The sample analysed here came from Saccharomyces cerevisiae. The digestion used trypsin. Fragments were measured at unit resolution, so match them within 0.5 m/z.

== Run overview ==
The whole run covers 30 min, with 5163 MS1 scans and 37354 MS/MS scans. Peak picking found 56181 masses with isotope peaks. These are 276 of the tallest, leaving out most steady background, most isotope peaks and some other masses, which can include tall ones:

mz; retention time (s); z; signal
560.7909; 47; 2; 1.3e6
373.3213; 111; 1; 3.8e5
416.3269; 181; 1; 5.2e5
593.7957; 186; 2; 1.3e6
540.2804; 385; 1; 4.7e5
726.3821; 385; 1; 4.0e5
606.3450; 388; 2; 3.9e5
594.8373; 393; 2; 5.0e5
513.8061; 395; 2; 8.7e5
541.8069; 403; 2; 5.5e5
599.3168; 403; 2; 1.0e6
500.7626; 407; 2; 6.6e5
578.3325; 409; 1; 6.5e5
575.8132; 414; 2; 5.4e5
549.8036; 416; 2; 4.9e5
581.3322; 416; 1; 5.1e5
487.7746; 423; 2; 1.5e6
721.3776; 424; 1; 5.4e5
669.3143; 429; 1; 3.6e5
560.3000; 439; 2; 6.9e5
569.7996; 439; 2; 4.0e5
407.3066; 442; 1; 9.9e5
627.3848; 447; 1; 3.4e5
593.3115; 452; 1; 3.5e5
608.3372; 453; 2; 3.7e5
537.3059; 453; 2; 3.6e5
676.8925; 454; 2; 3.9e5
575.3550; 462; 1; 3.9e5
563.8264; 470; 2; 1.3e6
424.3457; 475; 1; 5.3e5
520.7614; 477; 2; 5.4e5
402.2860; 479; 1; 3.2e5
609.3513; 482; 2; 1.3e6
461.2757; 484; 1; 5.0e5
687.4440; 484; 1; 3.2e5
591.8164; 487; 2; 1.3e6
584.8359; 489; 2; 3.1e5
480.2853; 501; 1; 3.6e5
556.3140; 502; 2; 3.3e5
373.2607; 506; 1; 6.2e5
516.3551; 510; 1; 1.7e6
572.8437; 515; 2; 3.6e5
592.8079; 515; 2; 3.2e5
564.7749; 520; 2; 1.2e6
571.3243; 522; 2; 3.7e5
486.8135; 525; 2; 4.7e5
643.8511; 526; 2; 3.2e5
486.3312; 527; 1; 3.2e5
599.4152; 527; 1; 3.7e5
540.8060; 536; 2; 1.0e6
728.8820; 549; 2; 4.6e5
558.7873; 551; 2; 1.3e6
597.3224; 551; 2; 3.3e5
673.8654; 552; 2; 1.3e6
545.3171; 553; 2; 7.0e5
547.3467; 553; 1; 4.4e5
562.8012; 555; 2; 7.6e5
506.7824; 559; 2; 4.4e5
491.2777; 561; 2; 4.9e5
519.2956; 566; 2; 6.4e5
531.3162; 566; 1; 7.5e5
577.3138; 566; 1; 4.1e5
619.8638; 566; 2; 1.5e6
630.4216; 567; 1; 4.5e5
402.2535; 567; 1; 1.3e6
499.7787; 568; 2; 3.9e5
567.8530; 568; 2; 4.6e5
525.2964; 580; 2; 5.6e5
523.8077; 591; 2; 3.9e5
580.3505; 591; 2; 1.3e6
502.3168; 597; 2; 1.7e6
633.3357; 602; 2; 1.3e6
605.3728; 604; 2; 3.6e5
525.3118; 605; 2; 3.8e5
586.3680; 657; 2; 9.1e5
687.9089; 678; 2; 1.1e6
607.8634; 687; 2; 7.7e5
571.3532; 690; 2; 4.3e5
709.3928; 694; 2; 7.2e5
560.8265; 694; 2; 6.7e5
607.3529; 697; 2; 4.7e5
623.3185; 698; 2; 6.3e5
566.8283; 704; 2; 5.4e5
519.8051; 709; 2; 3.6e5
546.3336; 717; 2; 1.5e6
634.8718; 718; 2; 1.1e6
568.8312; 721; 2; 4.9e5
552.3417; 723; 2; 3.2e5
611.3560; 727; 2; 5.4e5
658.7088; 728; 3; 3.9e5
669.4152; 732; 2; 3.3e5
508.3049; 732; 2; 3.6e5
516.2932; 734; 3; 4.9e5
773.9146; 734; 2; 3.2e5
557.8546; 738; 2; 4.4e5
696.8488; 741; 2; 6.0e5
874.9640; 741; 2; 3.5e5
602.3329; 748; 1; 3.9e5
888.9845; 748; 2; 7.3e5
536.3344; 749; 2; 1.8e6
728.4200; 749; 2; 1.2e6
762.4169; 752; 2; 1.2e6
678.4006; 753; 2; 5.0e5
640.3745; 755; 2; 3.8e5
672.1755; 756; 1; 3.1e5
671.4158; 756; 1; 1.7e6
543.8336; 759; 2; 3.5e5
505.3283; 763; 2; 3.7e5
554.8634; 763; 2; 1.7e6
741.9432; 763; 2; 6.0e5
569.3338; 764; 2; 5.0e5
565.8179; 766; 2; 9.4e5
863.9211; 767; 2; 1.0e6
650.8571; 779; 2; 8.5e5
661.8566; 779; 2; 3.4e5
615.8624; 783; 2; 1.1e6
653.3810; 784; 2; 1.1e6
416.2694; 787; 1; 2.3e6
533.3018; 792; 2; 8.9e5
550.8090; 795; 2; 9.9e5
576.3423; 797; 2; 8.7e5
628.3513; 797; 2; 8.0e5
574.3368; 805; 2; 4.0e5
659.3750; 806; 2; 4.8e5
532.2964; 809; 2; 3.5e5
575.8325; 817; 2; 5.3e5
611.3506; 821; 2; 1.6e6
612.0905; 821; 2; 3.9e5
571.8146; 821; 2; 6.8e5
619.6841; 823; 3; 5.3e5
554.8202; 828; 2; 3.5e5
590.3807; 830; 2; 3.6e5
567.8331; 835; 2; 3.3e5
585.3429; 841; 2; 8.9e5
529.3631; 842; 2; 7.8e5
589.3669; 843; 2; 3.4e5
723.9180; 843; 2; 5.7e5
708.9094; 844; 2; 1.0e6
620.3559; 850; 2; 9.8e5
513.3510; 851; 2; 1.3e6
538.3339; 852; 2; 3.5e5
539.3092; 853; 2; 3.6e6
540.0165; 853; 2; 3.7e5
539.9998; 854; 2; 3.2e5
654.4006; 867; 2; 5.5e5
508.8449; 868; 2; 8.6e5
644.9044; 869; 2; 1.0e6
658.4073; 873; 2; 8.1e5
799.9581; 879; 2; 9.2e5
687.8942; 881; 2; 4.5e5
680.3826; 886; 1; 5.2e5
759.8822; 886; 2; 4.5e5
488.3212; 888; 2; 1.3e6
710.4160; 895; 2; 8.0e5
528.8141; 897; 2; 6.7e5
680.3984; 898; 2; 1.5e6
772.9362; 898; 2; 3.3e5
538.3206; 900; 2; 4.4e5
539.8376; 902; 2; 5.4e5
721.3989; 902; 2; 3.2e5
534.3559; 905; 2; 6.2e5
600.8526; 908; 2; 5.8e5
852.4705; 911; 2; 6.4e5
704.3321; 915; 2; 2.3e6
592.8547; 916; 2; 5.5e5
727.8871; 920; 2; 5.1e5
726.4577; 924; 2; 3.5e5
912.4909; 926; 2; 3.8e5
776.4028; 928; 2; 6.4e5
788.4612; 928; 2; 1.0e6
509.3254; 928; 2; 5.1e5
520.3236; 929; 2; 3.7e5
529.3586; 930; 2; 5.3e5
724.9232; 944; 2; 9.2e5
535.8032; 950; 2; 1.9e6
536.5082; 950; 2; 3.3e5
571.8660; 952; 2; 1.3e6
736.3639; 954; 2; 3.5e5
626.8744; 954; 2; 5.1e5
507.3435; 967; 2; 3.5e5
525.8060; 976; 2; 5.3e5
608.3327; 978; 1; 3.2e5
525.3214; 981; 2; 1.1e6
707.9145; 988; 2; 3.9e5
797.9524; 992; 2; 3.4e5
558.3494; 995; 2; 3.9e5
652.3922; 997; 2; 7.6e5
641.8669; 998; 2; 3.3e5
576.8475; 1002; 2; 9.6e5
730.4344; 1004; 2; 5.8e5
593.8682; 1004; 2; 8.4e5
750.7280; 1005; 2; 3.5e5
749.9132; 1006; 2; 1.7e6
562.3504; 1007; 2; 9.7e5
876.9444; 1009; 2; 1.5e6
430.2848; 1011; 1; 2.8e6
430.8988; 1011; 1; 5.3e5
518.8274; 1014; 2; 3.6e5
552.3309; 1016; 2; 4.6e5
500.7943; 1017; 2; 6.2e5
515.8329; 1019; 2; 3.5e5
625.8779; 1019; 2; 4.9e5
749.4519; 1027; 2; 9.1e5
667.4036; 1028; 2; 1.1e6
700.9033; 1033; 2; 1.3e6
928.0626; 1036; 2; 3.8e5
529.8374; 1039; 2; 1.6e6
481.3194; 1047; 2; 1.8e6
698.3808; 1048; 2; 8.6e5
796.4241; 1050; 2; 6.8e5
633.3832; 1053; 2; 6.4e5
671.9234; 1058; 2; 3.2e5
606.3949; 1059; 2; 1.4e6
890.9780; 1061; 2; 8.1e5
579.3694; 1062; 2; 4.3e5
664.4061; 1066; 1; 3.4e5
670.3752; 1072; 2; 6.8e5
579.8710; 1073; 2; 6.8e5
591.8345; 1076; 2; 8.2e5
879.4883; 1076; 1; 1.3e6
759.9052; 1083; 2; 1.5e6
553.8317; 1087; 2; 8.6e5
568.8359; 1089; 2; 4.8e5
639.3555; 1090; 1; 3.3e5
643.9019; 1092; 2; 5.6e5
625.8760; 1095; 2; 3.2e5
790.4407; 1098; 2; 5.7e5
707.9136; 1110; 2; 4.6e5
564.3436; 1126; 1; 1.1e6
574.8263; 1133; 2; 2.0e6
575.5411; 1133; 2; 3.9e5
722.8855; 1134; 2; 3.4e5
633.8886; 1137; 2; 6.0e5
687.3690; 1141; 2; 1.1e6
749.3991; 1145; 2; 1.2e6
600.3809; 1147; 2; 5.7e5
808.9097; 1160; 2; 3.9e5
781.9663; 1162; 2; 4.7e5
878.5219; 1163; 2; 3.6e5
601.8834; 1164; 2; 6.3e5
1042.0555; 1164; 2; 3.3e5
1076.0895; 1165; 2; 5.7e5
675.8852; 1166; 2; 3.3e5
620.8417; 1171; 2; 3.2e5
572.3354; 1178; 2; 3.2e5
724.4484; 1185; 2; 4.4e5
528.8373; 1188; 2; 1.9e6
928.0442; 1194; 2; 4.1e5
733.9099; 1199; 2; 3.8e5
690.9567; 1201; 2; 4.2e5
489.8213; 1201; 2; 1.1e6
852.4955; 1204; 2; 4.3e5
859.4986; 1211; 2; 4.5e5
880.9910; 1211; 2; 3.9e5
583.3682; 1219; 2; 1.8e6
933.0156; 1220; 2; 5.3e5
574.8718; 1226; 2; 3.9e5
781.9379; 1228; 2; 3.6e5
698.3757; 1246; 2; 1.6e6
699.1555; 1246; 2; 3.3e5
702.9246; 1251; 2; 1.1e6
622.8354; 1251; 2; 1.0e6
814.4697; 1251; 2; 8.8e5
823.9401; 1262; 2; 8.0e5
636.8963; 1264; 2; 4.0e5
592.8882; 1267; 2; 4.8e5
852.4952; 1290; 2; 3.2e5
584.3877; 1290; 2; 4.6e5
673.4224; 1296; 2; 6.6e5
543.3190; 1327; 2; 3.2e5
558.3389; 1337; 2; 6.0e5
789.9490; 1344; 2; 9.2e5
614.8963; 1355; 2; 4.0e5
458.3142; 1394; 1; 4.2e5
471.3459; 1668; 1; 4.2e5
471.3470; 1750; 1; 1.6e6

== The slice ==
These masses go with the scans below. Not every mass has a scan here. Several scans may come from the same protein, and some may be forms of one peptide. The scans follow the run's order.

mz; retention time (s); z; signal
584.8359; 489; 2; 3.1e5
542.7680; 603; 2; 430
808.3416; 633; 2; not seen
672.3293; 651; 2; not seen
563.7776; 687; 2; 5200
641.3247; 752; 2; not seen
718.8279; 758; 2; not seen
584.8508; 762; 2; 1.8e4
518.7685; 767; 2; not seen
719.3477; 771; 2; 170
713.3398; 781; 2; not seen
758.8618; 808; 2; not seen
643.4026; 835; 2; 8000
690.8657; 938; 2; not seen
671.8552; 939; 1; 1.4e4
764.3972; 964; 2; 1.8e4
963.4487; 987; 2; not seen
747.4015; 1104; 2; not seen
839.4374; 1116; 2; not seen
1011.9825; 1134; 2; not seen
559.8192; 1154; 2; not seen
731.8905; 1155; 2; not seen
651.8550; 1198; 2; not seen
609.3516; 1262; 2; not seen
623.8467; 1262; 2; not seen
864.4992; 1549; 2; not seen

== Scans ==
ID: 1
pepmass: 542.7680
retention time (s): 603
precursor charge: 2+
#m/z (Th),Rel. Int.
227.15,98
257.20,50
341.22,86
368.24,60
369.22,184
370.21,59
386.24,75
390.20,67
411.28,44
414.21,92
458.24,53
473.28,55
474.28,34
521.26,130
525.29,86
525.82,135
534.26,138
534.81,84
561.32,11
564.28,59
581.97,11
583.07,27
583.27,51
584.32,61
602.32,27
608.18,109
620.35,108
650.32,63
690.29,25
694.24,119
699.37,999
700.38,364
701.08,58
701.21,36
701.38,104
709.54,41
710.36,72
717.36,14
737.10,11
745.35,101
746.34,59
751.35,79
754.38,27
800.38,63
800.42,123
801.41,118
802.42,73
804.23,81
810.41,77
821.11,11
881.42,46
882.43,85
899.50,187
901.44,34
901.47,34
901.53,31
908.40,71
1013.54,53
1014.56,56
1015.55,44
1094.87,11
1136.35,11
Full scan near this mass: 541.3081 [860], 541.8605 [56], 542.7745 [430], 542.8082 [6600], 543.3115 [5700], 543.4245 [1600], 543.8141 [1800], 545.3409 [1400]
Annotated peaks: 257.20 is a3+, 341.22 is y5-H2O++, 368.24 is b4-H2O+, 369.22 is b4-NH3+, 370.21 is b4-NH3+ isotope, 386.24 is b4+, 473.28 is y3+, 602.32 is y4+, 699.37 is y5+, 700.38 is y5+ isotope, 800.42 is y6+, 881.42 is y7-H2O+, 882.43 is y7-NH3+, 899.50 is y7+, 1013.54 is y8+
Proposed sequence: ANVTPEYYK [high]

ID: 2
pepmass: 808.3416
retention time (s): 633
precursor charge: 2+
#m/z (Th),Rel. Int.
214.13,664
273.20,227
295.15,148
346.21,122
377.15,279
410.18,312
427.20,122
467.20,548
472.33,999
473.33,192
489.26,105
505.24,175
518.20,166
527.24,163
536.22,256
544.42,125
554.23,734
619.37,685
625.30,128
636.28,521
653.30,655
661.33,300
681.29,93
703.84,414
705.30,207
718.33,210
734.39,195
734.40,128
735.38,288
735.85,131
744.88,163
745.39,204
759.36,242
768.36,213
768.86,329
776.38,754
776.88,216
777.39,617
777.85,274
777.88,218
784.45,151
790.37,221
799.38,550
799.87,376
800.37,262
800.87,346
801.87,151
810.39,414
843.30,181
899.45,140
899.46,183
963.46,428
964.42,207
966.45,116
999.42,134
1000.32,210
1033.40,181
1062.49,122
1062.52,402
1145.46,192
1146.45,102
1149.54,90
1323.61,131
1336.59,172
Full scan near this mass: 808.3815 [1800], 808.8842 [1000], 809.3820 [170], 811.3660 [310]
Annotated peaks: 295.15 is b2+, 410.18 is b3+, 467.20 is b4+, 472.33 is y4+, 473.33 is y4+ isotope, 536.22 is b5-H2O+, 554.23 is b5+, 619.37 is y5+, 625.30 is a6+, 653.30 is b6+, 661.33 is y12++, 734.39 is y6+, 768.36 is b7+, 799.38 is precursor-H2O++, 963.46 is y8+, 964.42 is y8+ isotope, 1062.52 is y9+, 1149.54 is y10+, 1336.59 is b12-H2O+
Proposed sequence: FM[+15.9949]DGSVDNDM[+15.9949]PISR [high]

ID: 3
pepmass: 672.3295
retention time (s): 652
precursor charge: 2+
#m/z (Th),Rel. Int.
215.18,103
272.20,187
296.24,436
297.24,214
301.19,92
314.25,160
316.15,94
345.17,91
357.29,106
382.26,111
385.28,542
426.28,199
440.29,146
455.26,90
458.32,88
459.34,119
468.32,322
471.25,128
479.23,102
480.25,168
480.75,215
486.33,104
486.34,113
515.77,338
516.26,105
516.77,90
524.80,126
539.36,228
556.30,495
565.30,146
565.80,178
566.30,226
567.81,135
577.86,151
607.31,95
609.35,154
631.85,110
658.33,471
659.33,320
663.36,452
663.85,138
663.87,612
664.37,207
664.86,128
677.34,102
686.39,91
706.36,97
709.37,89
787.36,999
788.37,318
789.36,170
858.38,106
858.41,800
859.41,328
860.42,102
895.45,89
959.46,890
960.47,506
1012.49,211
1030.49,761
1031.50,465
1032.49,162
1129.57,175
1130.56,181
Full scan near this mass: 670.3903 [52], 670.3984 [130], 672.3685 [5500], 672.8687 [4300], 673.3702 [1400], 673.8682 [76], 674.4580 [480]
Annotated peaks: 215.18 is b2+, 296.24 is b3-H2O+, 314.25 is b3+, 357.29 is a4+, 385.28 is b4+, 458.32 is a5+, 468.32 is b5-H2O+, 480.25 is y8++, 486.34 is b5+, 515.77 is y9++, 539.36 is b6-H2O+, 565.30 is y10++, 658.33 is y5+, 663.36 is precursor-H2O++, 686.39 is b7+, 787.36 is y6+, 788.37 is y6+ isotope, 858.41 is y7+, 859.41 is y7+ isotope, 959.46 is y8+, 960.47 is y8+ isotope, 1012.49 is y9-H2O+, 1030.49 is y9+, 1031.50 is y9+ isotope, 1129.57 is y10+
Proposed sequence: LTVATAENM[+15.9949]YSK [high]

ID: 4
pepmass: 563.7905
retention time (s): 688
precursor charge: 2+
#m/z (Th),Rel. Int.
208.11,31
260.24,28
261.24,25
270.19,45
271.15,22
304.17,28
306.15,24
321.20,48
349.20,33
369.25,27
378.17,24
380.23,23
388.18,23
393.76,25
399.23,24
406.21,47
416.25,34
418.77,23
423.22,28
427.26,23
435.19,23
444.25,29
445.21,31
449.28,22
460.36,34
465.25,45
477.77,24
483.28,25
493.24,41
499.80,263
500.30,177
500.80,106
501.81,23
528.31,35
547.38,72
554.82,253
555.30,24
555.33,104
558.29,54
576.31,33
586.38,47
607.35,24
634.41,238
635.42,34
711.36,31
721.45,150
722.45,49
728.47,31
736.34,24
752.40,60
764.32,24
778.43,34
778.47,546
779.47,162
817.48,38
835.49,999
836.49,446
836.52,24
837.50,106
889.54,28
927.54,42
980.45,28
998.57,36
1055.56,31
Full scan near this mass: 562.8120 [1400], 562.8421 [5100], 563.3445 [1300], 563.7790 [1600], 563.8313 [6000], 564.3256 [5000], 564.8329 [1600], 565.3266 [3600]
Annotated peaks: 260.24 is y2+, 321.20 is a4+, 349.20 is b4+, 378.17 is a5+, 388.18 is b5-H2O+, 406.21 is b5+, 460.36 is y4+, 465.25 is a6+, 493.24 is b6+, 499.80 is y10++, 528.31 is y11++, 547.38 is y5+, 554.82 is precursor-H2O++, 634.41 is y6+, 635.42 is y6+ isotope, 721.45 is y7+, 722.45 is y7+ isotope, 736.34 is b9-H2O+, 778.47 is y8+, 779.47 is y8+ isotope, 817.48 is y9-H2O+, 835.49 is y9+, 836.49 is y9+ isotope, 998.57 is y10+, 1055.56 is y11+
Proposed sequence: AGYGGSSSSILK [high]

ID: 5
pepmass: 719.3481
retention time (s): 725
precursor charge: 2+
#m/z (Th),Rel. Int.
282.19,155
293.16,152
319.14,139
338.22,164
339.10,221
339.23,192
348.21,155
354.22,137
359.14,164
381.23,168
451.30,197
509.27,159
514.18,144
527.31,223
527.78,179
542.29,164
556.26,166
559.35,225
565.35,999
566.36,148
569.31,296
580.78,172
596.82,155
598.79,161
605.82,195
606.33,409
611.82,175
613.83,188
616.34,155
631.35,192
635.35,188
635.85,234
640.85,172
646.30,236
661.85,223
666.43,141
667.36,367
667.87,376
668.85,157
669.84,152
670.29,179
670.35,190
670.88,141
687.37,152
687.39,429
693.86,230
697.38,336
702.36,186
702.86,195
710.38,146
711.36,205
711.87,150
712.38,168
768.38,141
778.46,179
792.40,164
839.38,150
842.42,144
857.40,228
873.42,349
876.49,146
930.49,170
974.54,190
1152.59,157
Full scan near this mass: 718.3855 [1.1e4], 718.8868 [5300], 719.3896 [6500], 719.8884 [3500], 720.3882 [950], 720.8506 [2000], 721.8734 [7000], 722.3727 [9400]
Annotated peaks: 338.22 is y2+, 381.23 is b4-H2O+, 451.30 is y3+, 565.35 is y4+, 566.36 is y4+ isotope, 605.82 is y10++, 646.30 is y5-H2O+, 710.38 is precursor-H2O++, 778.46 is y6+, 873.42 is b8+
Proposed sequence: NLGNM[+15.9949]NNVNLYR [fairly high]

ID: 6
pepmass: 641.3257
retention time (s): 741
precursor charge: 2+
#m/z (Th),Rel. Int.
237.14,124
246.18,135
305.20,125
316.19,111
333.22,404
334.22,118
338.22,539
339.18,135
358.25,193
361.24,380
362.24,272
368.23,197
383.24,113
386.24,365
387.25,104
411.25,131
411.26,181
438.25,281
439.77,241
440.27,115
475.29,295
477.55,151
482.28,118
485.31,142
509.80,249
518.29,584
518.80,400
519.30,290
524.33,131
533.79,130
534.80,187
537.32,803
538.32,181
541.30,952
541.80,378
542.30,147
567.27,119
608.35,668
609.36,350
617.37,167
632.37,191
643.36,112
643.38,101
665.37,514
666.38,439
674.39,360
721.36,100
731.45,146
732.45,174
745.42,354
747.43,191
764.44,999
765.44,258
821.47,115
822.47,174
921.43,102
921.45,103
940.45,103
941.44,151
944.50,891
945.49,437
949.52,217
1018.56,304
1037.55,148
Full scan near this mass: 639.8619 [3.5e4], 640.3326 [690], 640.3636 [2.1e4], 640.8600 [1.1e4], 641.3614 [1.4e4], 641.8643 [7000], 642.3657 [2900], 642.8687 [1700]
Annotated peaks: 246.18 is y2+, 316.19 is y3-NH3+, 333.22 is y3+, 339.18 is b3+, 438.25 is b4+, 518.29 is y6+, 518.80 is b12++, 537.32 is b5+, 538.32 is b5+ isotope, 608.35 is b6+, 609.36 is b6+ isotope, 617.37 is y7+, 632.37 is precursor-H2O++, 665.37 is b7+, 674.39 is y8+, 745.42 is y9+, 747.43 is b8-NH3+, 764.44 is b8+, 765.44 is b8+ isotope, 821.47 is b9+, 949.52 is b11+, 1018.56 is b12-H2O+
Proposed sequence: HSNVVAGVGGASLN [fairly high]

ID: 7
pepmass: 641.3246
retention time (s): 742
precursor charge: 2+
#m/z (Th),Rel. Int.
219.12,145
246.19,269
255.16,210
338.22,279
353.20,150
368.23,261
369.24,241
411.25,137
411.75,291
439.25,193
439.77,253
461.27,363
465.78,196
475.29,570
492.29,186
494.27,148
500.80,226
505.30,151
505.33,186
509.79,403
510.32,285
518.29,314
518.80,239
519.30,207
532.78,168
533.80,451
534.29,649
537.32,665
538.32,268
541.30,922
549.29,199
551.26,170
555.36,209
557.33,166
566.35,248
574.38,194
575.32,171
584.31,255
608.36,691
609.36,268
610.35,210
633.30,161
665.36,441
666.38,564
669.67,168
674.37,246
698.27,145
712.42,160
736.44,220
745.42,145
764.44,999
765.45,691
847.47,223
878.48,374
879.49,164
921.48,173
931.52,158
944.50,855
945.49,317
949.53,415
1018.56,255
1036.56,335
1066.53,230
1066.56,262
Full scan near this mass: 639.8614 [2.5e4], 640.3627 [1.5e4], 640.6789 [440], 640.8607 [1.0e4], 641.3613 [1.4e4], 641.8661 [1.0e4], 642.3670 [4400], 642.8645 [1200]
The same precursor as scan 6 and at about the same time. The peaks in common include that scan's b6+, b7+, b8+, b11+, y2+, y6+, y8+ and y9+.
Annotated peaks: 246.19 is y2+, 461.27 is y5+, 475.29 is b11++, 518.29 is y6+, 537.32 is b5+, 538.32 is b5+ isotope, 608.36 is b6+, 609.36 is b6+ isotope, 665.36 is b7+, 674.37 is y8+, 736.44 is a8+, 745.42 is y9+, 764.44 is b8+, 878.48 is b10+, 879.49 is b10+ isotope, 921.48 is a11+, 931.52 is b11-H2O+, 949.53 is b11+, 1018.56 is b12-H2O+, 1036.56 is b12+
Proposed sequence: HSNVVAGVGGASLN [fairly high]

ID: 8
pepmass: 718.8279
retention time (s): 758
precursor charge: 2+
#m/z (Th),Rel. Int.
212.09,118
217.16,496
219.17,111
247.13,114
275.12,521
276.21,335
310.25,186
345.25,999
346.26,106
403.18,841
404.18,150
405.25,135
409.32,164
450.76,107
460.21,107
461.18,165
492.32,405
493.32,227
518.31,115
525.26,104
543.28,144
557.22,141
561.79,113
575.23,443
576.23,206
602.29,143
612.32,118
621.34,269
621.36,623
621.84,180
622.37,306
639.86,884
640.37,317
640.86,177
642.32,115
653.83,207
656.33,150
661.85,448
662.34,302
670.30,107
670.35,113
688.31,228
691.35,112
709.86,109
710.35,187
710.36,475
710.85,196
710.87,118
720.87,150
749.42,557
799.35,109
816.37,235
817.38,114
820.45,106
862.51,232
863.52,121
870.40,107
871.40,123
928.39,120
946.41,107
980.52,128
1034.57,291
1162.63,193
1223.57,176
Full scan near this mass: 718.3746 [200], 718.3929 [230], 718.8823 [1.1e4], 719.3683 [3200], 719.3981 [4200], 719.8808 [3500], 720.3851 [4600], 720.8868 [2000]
Annotated peaks: 217.16 is y2+, 247.13 is a2+, 275.12 is b2+, 345.25 is y3+, 403.18 is b3+, 404.18 is b3+ isotope, 460.21 is b4+, 492.32 is y4+, 557.22 is b5-H2O+, 575.23 is b5+, 576.23 is b5+ isotope, 621.36 is y5+, 661.85 is y11++, 670.35 is b6-H2O+, 688.31 is b6+, 709.86 is precursor-H2O++, 749.42 is y6+, 799.35 is b7-NH3+, 816.37 is b7+, 817.38 is b7+ isotope, 862.51 is y7+, 863.52 is y7+ isotope, 928.39 is b8-NH3+, 1034.57 is y9+, 1162.63 is y10+
Proposed sequence: NC[+57.0215]QGDLQEFKPT [high]

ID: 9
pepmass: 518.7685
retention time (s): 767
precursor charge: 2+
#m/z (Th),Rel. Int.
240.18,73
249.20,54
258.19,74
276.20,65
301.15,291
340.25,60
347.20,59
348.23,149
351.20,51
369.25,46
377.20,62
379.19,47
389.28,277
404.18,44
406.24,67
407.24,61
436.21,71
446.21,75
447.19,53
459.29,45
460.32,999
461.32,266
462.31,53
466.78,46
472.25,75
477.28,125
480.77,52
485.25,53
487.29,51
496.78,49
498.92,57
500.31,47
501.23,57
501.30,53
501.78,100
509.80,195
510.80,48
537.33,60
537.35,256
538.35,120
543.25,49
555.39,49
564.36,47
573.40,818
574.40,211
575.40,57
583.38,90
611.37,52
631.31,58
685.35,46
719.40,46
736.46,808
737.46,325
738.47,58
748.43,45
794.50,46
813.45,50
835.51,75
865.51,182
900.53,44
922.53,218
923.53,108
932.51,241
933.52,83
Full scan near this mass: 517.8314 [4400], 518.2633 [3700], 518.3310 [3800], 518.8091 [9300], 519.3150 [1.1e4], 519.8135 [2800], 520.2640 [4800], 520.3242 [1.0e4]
Annotated peaks: 258.19 is y2-H2O+, 276.20 is y2+, 301.15 is b3+, 389.28 is y3+, 436.21 is a4+, 446.21 is b4-H2O+, 460.32 is y4+, 461.32 is y4+ isotope, 509.80 is precursor-H2O++, 555.39 is y5-H2O+, 573.40 is y5+, 574.40 is y5+ isotope, 631.31 is b6-NH3+, 719.40 is y6-NH3+, 736.46 is y6+, 737.46 is y6+ isotope, 865.51 is y7+, 922.53 is y8+, 923.53 is y8+ isotope
Proposed sequence: NGEYIALEK [high]

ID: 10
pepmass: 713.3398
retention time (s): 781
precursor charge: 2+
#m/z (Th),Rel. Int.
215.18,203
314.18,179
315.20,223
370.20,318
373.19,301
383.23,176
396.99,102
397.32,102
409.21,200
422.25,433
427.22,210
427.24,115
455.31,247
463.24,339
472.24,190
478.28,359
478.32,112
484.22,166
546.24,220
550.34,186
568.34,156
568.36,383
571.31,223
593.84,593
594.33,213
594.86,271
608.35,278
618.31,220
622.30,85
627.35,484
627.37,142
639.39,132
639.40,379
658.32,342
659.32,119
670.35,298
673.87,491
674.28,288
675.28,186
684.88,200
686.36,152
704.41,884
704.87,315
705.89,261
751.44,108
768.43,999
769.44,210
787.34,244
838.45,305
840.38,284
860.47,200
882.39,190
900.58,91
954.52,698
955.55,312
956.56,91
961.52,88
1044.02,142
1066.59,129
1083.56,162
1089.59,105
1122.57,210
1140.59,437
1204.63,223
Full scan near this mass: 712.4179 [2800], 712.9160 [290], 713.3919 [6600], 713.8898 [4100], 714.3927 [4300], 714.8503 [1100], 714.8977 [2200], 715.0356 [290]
Annotated peaks: 315.20 is a4+, 397.32 is y3+, 472.24 is b5+, 550.34 is y5-H2O+, 568.36 is y5+, 627.35 is y11++, 639.40 is y6+, 658.32 is b6+, 659.32 is b6+ isotope, 684.88 is y12++, 704.41 is precursor-H2O++, 751.44 is y7-NH3+, 768.43 is y7+, 769.44 is y7+ isotope, 787.34 is b7+, 840.38 is b8-H2O+, 954.52 is y8+, 955.55 is y8+ isotope, 1083.56 is y9+, 1122.57 is y10-H2O+, 1140.59 is y10+
Proposed sequence: GDIGEWEANGHLK [high]

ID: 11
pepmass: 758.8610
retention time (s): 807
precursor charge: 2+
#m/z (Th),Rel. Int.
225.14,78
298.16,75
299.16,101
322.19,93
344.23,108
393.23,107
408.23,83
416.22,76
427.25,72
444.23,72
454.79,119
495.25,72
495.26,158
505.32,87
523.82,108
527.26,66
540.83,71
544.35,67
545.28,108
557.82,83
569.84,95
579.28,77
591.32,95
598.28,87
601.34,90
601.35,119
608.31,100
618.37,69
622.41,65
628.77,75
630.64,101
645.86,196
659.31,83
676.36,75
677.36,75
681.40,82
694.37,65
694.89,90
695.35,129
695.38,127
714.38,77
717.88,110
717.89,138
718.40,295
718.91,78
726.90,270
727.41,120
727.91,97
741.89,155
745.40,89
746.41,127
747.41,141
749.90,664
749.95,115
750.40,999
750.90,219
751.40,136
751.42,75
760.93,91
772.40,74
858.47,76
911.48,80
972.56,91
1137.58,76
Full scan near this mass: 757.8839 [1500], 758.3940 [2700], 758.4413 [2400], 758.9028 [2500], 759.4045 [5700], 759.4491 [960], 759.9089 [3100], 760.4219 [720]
Annotated peaks: 298.16 is b2-H2O+, 408.23 is y3+, 416.22 is a4+, 444.23 is b4+, 495.26 is y4+, 527.26 is b5-H2O+, 545.28 is b5+, 591.32 is y5-NH3+, 601.35 is y11++, 608.31 is y5+, 659.31 is b6+, 694.37 is y12++, 727.41 is y6-H2O+, 745.40 is y6+, 749.90 is precursor-H2O++, 772.40 is b7+, 858.47 is y7+, 972.56 is y8+
Proposed sequence: EWGATNLHLSNM[+15.9949]K [high]

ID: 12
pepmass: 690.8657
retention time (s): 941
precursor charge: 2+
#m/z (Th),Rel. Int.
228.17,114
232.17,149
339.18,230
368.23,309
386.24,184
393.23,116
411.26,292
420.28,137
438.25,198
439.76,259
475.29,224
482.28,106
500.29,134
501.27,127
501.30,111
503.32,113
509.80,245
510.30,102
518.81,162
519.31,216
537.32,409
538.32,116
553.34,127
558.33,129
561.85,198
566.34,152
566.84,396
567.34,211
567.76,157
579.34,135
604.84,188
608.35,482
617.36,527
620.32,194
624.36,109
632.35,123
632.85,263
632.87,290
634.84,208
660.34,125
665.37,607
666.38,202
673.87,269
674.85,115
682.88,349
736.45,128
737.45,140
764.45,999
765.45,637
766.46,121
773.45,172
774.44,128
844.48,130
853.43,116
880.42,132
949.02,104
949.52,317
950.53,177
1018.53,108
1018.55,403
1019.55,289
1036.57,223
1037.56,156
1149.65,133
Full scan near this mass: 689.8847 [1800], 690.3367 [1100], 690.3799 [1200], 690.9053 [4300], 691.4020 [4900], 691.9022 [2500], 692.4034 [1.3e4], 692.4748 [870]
Relative to scan 6, this peptide measures about 99.08 Da heavier. The peaks in common include scan 6's b3+, b4+, b5+, b6+, b7+, b8+ and b11+. Shifted by that mass: scan 6's y6+ to 617.36 (y7+ here), y8+ to 773.45 (y9+ here), y9+ to 844.48 (y10+ here).
Annotated peaks: 232.17 is y2+, 339.18 is b3+, 420.28 is b4-H2O+, 438.25 is b4+, 503.32 is y5+, 519.31 is b5-H2O+, 537.32 is b5+, 538.32 is b5+ isotope, 608.35 is b6+, 617.36 is y7+, 665.37 is b7+, 666.38 is b7+ isotope, 736.45 is a8+, 764.45 is b8+, 765.45 is b8+ isotope, 773.45 is y9+, 844.48 is y10+, 949.52 is b11+, 950.53 is b11+ isotope, 1018.55 is b12-H2O+, 1036.57 is b12+, 1037.56 is b12+ isotope, 1149.65 is b13+
Proposed sequence: HSNVVAGVGGASLNV [high]

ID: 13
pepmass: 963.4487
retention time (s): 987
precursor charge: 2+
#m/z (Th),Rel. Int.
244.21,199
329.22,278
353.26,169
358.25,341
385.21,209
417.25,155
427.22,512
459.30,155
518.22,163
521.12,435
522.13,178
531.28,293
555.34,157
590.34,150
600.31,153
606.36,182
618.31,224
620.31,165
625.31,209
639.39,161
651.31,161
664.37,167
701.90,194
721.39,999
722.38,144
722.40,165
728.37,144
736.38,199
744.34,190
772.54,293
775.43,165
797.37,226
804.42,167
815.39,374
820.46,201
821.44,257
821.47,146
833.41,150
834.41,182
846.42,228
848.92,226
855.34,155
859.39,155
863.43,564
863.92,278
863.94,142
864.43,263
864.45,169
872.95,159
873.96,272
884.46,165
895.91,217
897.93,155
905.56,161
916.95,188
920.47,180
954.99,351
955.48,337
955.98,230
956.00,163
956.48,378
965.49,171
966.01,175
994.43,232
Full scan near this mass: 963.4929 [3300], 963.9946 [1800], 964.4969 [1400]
Annotated peaks: 244.21 is y2+, 329.22 is b3+, 358.25 is y3+, 427.22 is b4-NH3+, 459.30 is y4+, 531.28 is b5+, 590.34 is a6+, 600.31 is b6-H2O+, 606.36 is y5+, 618.31 is b6+, 721.39 is y6+, 722.38 is y6+ isotope, 815.39 is b8-H2O+, 820.46 is y7+, 833.41 is b8+, 863.43 is y15++
Proposed sequence: SLQDSSSQC[+57.0215]IVDFTNPK [high]

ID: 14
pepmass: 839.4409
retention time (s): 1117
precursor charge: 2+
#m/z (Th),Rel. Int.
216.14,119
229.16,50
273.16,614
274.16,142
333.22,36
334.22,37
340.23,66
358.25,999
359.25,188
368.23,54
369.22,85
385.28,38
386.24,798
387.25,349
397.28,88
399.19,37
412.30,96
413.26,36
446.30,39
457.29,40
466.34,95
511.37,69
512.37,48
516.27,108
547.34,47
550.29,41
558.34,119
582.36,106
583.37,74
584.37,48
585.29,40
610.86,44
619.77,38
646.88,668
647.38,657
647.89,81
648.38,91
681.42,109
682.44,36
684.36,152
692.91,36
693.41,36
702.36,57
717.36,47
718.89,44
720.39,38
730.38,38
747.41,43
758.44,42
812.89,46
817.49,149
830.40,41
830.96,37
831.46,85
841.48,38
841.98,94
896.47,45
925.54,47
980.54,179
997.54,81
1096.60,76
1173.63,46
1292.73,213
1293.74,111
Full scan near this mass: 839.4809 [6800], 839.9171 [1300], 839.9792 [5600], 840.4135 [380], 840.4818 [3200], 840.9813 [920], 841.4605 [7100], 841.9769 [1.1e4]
Annotated peaks: 216.14 is b2+, 273.16 is b3+, 333.22 is y3+, 358.25 is a4+, 368.23 is b4-H2O+, 369.22 is b4-NH3+, 386.24 is b4+, 446.30 is y4+, 466.34 is b5-NH3+, 547.34 is y5+, 582.36 is b6+, 646.88 is y12++, 681.42 is b7+, 682.44 is b7+ isotope, 896.47 is y8+, 980.54 is y9-NH3+, 997.54 is y9+, 1096.60 is y10+, 1292.73 is y12+, 1293.74 is y12+ isotope
Proposed sequence: SQGIPVVTAYDTLGEK [high]

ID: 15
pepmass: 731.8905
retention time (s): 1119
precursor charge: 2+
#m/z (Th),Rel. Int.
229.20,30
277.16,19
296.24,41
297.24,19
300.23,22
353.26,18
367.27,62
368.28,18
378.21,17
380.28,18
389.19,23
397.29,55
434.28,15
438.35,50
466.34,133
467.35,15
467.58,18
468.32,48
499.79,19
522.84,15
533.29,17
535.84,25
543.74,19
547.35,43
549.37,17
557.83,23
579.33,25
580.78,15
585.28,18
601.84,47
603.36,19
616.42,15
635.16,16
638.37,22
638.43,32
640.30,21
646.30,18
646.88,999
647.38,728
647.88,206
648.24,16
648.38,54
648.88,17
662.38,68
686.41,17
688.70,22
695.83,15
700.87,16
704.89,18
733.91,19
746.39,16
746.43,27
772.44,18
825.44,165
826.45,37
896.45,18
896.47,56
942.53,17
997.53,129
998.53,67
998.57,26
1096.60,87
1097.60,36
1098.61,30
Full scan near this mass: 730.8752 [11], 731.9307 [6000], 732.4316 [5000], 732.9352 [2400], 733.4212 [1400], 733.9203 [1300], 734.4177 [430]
Relative to scan 14, this peptide measures about 215.10 Da lighter. Recurring here: scan 14's y5+, y8+, y9+, y10+ and y12++. Shifted by that mass: scan 14's b6+ to 367.27 (b4+ here), b7+ to 466.34 (b5+ here).
Annotated peaks: 367.27 is b4+, 368.28 is b4+ isotope, 438.35 is a5+, 466.34 is b5+, 467.35 is b5+ isotope, 547.35 is y5+, 638.43 is b7+, 646.88 is y12++, 662.38 is y6+, 825.44 is y7+, 826.45 is y7+ isotope, 896.47 is y8+, 997.53 is y9+, 998.53 is y9+ isotope, 1096.60 is y10+, 1097.60 is y10+ isotope
Proposed sequence: GIPVVTAYDTLGEK [high]

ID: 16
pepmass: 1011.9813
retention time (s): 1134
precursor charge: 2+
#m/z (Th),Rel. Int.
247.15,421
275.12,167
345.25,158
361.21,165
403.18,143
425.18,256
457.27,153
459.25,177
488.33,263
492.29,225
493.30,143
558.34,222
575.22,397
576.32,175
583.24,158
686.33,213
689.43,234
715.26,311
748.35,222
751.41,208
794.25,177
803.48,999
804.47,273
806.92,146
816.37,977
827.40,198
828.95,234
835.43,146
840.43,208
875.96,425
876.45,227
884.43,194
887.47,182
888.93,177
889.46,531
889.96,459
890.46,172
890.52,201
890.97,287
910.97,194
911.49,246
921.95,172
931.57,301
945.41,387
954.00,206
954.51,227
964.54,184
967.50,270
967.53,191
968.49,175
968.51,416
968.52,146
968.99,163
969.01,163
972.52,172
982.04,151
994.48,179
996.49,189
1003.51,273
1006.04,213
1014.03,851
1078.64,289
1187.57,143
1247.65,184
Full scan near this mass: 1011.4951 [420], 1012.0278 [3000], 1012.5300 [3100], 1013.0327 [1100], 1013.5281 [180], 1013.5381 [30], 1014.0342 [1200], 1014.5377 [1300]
Relative to scan 8, this peptide measures about 586.31 Da heavier. The peaks in common include scan 8's b2+, b3+, b5+ and b7+. Moved by the same mass: scan 8's y2+ to 803.48 (y8+ here), y3+ to 931.57 (y9+ here), y4+ to 1078.64 (y10+ here).
Annotated peaks: 247.15 is a2+, 275.12 is b2+, 345.25 is y4+, 403.18 is b3+, 492.29 is y5+, 575.22 is b5+, 576.32 is b5+ isotope, 803.48 is y8+, 804.47 is y8+ isotope, 816.37 is b7+, 889.46 is b15++, 931.57 is y9+, 945.41 is b8+, 1078.64 is y10+
Proposed sequence: NC[+57.0215]QGDLQEFKPTIM[+15.9949]VGVA [high]

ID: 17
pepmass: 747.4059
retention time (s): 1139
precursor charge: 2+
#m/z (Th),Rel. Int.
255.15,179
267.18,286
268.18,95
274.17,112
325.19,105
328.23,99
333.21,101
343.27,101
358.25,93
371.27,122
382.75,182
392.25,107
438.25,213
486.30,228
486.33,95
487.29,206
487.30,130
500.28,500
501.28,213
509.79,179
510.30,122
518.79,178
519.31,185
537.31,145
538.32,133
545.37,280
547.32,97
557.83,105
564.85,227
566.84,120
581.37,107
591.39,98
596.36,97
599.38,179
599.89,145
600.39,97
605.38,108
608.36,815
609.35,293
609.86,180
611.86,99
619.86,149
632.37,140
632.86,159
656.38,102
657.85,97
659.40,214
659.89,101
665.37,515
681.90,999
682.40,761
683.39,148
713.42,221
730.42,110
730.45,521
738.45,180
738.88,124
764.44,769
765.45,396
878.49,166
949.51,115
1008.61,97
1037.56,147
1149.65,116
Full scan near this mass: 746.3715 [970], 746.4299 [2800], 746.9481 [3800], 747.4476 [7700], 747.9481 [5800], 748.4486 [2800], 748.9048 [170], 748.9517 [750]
Compared with scan 12, the neutral mass is about 113.08 Da heavier. Recurring here: that scan's b4+, b5+, b6+, b7+, b8+, b11+ and b13+. Shifted by that mass: that scan's y7+ to 730.45 (y8+ here).
Annotated peaks: 328.23 is y3-NH3+, 438.25 is b4+, 519.31 is b5-H2O+, 537.31 is b5+, 545.37 is y5+, 591.39 is b6-NH3+, 599.38 is y6-NH3+, 608.36 is b6+, 609.35 is b6+ isotope, 656.38 is y7-NH3+, 665.37 is b7+, 681.90 is b15++, 713.42 is y8-NH3+, 730.45 is y8+, 738.45 is precursor-H2O++, 764.44 is b8+, 765.45 is b8+ isotope, 878.49 is b10+, 949.51 is b11+, 1008.61 is a12+, 1149.65 is b13+
Proposed sequence: HSNVVAGVGGASLNVL [high]

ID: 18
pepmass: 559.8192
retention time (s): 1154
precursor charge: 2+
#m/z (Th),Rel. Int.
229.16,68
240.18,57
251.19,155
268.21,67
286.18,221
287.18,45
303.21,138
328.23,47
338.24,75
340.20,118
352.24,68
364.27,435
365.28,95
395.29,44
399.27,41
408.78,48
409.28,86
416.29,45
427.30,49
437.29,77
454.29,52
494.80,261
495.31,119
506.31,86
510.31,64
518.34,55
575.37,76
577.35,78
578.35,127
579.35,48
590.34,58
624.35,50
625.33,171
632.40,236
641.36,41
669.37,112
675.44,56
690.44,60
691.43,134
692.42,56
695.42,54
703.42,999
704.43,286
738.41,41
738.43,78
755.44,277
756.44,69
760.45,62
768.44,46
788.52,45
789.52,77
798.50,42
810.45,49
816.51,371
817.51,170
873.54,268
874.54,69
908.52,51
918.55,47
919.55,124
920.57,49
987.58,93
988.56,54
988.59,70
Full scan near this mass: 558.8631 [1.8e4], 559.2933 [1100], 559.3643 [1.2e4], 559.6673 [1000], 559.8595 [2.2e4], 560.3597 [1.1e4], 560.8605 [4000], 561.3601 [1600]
Annotated peaks: 229.16 is y2-NH3+, 251.19 is b2+, 286.18 is y3-NH3+, 303.21 is y3+, 364.27 is b3+, 365.28 is b3+ isotope, 399.27 is y4-NH3+, 416.29 is y4+, 518.34 is b5+, 575.37 is b6+, 632.40 is b7+, 641.36 is y8-NH3+, 675.44 is a8+, 703.42 is b8+, 704.43 is b8+ isotope, 738.43 is y9-NH3+, 755.44 is y9+, 756.44 is y9+ isotope, 788.52 is a9+, 798.50 is b9-H2O+, 816.51 is b9+, 817.51 is b9+ isotope, 873.54 is b10+, 874.54 is b10+ isotope, 987.58 is b11+
Proposed sequence: LHIPGGGALGNL [high]

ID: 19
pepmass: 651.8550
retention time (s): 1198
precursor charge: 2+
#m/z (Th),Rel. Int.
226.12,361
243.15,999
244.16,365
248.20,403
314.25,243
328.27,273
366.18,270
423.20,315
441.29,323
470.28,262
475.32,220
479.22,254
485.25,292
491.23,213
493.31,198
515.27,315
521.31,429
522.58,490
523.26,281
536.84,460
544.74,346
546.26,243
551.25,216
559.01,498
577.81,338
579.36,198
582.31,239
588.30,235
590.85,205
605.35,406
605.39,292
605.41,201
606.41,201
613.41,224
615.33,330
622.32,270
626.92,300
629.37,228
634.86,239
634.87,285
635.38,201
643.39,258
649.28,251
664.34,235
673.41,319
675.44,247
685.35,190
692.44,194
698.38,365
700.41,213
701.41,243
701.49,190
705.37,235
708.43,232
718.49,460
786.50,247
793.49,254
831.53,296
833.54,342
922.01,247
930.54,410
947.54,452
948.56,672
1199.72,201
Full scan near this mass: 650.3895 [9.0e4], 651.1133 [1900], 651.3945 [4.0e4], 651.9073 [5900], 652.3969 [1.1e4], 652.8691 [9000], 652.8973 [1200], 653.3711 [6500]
Annotated peaks: 226.12 is b2-NH3+, 243.15 is b2+, 248.20 is y2+, 328.27 is a3+, 605.35 is y5+, 698.38 is b6+, 701.41 is y6-NH3+, 718.49 is y6+, 947.54 is y8+
Proposed sequence: NQIDNLPFLTK [fairly high]

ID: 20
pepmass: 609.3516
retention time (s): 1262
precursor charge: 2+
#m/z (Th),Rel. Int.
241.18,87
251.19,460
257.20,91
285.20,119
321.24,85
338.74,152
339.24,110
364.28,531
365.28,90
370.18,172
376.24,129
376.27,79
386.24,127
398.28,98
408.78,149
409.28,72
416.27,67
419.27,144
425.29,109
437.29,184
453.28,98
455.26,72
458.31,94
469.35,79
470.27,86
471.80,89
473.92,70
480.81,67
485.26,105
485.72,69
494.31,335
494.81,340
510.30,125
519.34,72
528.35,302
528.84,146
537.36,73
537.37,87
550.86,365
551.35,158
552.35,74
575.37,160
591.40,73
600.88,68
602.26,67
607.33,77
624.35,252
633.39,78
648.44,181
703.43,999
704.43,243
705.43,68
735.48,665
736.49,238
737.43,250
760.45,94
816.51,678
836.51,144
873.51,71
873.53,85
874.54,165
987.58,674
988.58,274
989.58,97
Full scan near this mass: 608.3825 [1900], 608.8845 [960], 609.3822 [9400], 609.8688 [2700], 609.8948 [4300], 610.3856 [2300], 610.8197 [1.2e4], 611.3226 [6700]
Compared with scan 18, this peptide measures about 99.06 Da heavier. The peaks in common include scan 18's b2+, b3+, b6+, b8+, b9+, b10+ and b11+.
Annotated peaks: 251.19 is b2+, 364.28 is b3+, 365.28 is b3+ isotope, 408.78 is b9++, 437.29 is b10++, 494.31 is b11++, 550.86 is b12++, 575.37 is b6+, 703.43 is b8+, 704.43 is b8+ isotope, 816.51 is b9+, 873.53 is b10+, 987.58 is b11+, 988.58 is b11+ isotope
Proposed sequence: LHIPGGGALGNLV [high]

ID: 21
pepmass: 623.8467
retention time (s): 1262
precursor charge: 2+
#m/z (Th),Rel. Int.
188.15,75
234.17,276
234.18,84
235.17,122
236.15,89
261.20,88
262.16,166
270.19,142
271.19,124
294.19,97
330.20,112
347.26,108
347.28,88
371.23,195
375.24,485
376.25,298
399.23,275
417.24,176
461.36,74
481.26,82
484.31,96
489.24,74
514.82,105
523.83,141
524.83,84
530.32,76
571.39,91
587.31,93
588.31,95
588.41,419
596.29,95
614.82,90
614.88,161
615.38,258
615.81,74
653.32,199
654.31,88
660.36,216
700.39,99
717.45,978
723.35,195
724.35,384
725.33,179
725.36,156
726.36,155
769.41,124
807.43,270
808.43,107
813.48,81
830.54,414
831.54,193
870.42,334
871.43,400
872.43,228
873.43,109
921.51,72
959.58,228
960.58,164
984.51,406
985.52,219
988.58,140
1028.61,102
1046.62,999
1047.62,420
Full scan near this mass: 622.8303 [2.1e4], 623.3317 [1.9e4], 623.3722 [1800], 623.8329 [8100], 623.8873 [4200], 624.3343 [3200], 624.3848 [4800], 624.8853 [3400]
Annotated peaks: 234.17 is y2+, 270.19 is b3-H2O+, 330.20 is y3-NH3+, 347.26 is y3+, 399.23 is b4-H2O+, 417.24 is b4+, 523.83 is y9++, 530.32 is b5+, 571.39 is y5-NH3+ or y10-H2O++, 588.41 is y5+, 614.88 is precursor-H2O++, 700.39 is y6-NH3+, 717.45 is y6+, 769.41 is b7-H2O+, 813.48 is y7-NH3+, 830.54 is y7+, 831.54 is y7+ isotope, 959.58 is y8+, 960.58 is y8+ isotope, 1028.61 is y9-H2O+, 1046.62 is y9+, 1047.62 is y9+ isotope
Proposed sequence: SISEIEQLLSK [high]

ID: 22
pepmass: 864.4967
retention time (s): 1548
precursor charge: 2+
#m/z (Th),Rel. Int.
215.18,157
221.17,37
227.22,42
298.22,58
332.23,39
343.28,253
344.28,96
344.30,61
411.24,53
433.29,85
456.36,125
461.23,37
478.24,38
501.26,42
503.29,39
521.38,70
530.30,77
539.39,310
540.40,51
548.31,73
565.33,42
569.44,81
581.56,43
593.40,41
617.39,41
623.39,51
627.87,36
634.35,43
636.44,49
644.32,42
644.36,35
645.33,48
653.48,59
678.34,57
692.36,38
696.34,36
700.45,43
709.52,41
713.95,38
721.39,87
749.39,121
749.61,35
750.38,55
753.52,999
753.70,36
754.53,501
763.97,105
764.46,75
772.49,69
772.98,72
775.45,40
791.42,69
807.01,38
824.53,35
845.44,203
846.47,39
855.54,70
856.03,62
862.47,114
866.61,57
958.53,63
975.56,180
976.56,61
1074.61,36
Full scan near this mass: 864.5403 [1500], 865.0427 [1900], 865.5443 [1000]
Annotated peaks: 215.18 is y2+, 332.23 is b3+, 343.28 is y3+, 433.29 is b4+, 456.36 is y4+, 530.30 is b5-H2O+, 548.31 is b5+, 569.44 is y5+, 634.35 is a6+, 644.32 is b6-H2O+, 645.33 is b6-NH3+, 721.39 is a7+, 749.39 is b7+, 753.52 is y7+, 772.49 is y14++, 845.44 is b8-NH3+, 846.47 is b8-NH3+ isotope, 855.54 is precursor-H2O++, 862.47 is b8+, 866.61 is y8+, 958.53 is b9-NH3+, 975.56 is b9+, 976.56 is b9+ isotope
Proposed sequence: AIFTDNSLLPSLIKPV [high]

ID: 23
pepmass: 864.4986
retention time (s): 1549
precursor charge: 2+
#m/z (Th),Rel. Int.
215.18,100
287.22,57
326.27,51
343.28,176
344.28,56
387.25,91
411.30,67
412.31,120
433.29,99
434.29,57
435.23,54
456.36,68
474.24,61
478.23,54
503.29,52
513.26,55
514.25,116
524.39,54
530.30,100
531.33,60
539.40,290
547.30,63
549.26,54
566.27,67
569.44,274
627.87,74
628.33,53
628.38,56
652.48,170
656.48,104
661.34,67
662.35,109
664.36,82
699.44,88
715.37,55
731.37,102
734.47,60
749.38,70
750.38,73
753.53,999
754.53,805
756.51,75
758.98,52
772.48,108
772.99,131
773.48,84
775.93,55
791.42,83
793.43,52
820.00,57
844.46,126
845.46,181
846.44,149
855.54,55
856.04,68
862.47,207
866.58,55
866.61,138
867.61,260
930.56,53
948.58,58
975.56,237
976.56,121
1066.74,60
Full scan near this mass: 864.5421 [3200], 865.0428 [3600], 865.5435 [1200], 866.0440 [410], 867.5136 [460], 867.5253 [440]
Same precursor as scan 22 and at about the same time. Shared peaks include scan 22's b9+, y2+, y3+, y4+, y5+, y7+, y8+ and y14++.
Annotated peaks: 215.18 is y2+, 326.27 is y3-NH3+, 343.28 is y3+, 433.29 is b4+, 456.36 is y4+, 530.30 is b5-H2O+, 569.44 is y5+, 656.48 is y6+, 662.35 is b6+, 731.37 is b7-H2O+, 749.38 is b7+, 753.53 is y7+, 772.48 is y14++, 844.46 is b8-H2O+, 845.46 is b8-NH3+, 855.54 is precursor-H2O++, 862.47 is b8+, 866.61 is y8+, 975.56 is b9+, 976.56 is b9+ isotope, 1066.74 is y10+
Proposed sequence: AIFTDNSLLPSLIKPV [high]

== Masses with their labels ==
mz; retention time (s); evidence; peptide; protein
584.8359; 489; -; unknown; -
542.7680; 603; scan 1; ANVTPEYYK; FAA1
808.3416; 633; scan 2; FM[+15.9949]DGSVDNDM[+15.9949]PISR; TGL5
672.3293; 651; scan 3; LTVATAENM[+15.9949]YSK; VMA16
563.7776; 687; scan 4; AGYGGSSSSILK; SBH2
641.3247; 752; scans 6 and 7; HSNVVAGVGGASLN; FAA1
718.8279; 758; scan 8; NC[+57.0215]QGDLQEFKPT; FAA1
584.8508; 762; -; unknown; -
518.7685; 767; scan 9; NGEYIALEK; FAA1 (or a close relative)
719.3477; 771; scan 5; NLGNM[+15.9949]NNVNLYR; TGL5
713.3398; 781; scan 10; GDIGEWEANGHLK; FAA1
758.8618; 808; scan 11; EWGATNLHLSNM[+15.9949]K; TGL5
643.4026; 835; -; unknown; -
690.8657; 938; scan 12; HSNVVAGVGGASLNV; FAA1
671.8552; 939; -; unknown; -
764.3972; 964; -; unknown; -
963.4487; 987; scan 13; SLQDSSSQC[+57.0215]IVDFTNPK; POM152
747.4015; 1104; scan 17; HSNVVAGVGGASLNVL; FAA1
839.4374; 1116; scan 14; SQGIPVVTAYDTLGEK; FAA1
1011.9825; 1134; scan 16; NC[+57.0215]QGDLQEFKPTIM[+15.9949]VGVA; FAA1
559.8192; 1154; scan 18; LHIPGGGALGNL; FAA1
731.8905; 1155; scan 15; GIPVVTAYDTLGEK; FAA1
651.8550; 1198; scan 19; NQIDNLPFLTK; FAA1
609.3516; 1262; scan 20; LHIPGGGALGNLV; FAA1
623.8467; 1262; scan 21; SISEIEQLLSK; ATP4
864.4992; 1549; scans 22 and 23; AIFTDNSLLPSLIKPV; FAA1

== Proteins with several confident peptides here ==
- Scans 1, 6, 7, 8, 9, 10, 12, 14, 15, 16, 17, 18, 19, 20, 22 and 23: 14 peptides of Long-chain-fatty-acid--CoA ligase 1 (FAA1, P30624). These scans cover residues 148-163, 176-191, 284-299, 348-365, 377-387, 403-415, 511-519, 537-549 and 562-570 of its 700 residues. 1 of the peptides could also come from a close relative.
- Scans 2, 5 and 11: 3 peptides of Triacylglycerol lipase 5 (TGL5, Q12043). These scans cover residues 121-132 and 360-386 of its 749 residues.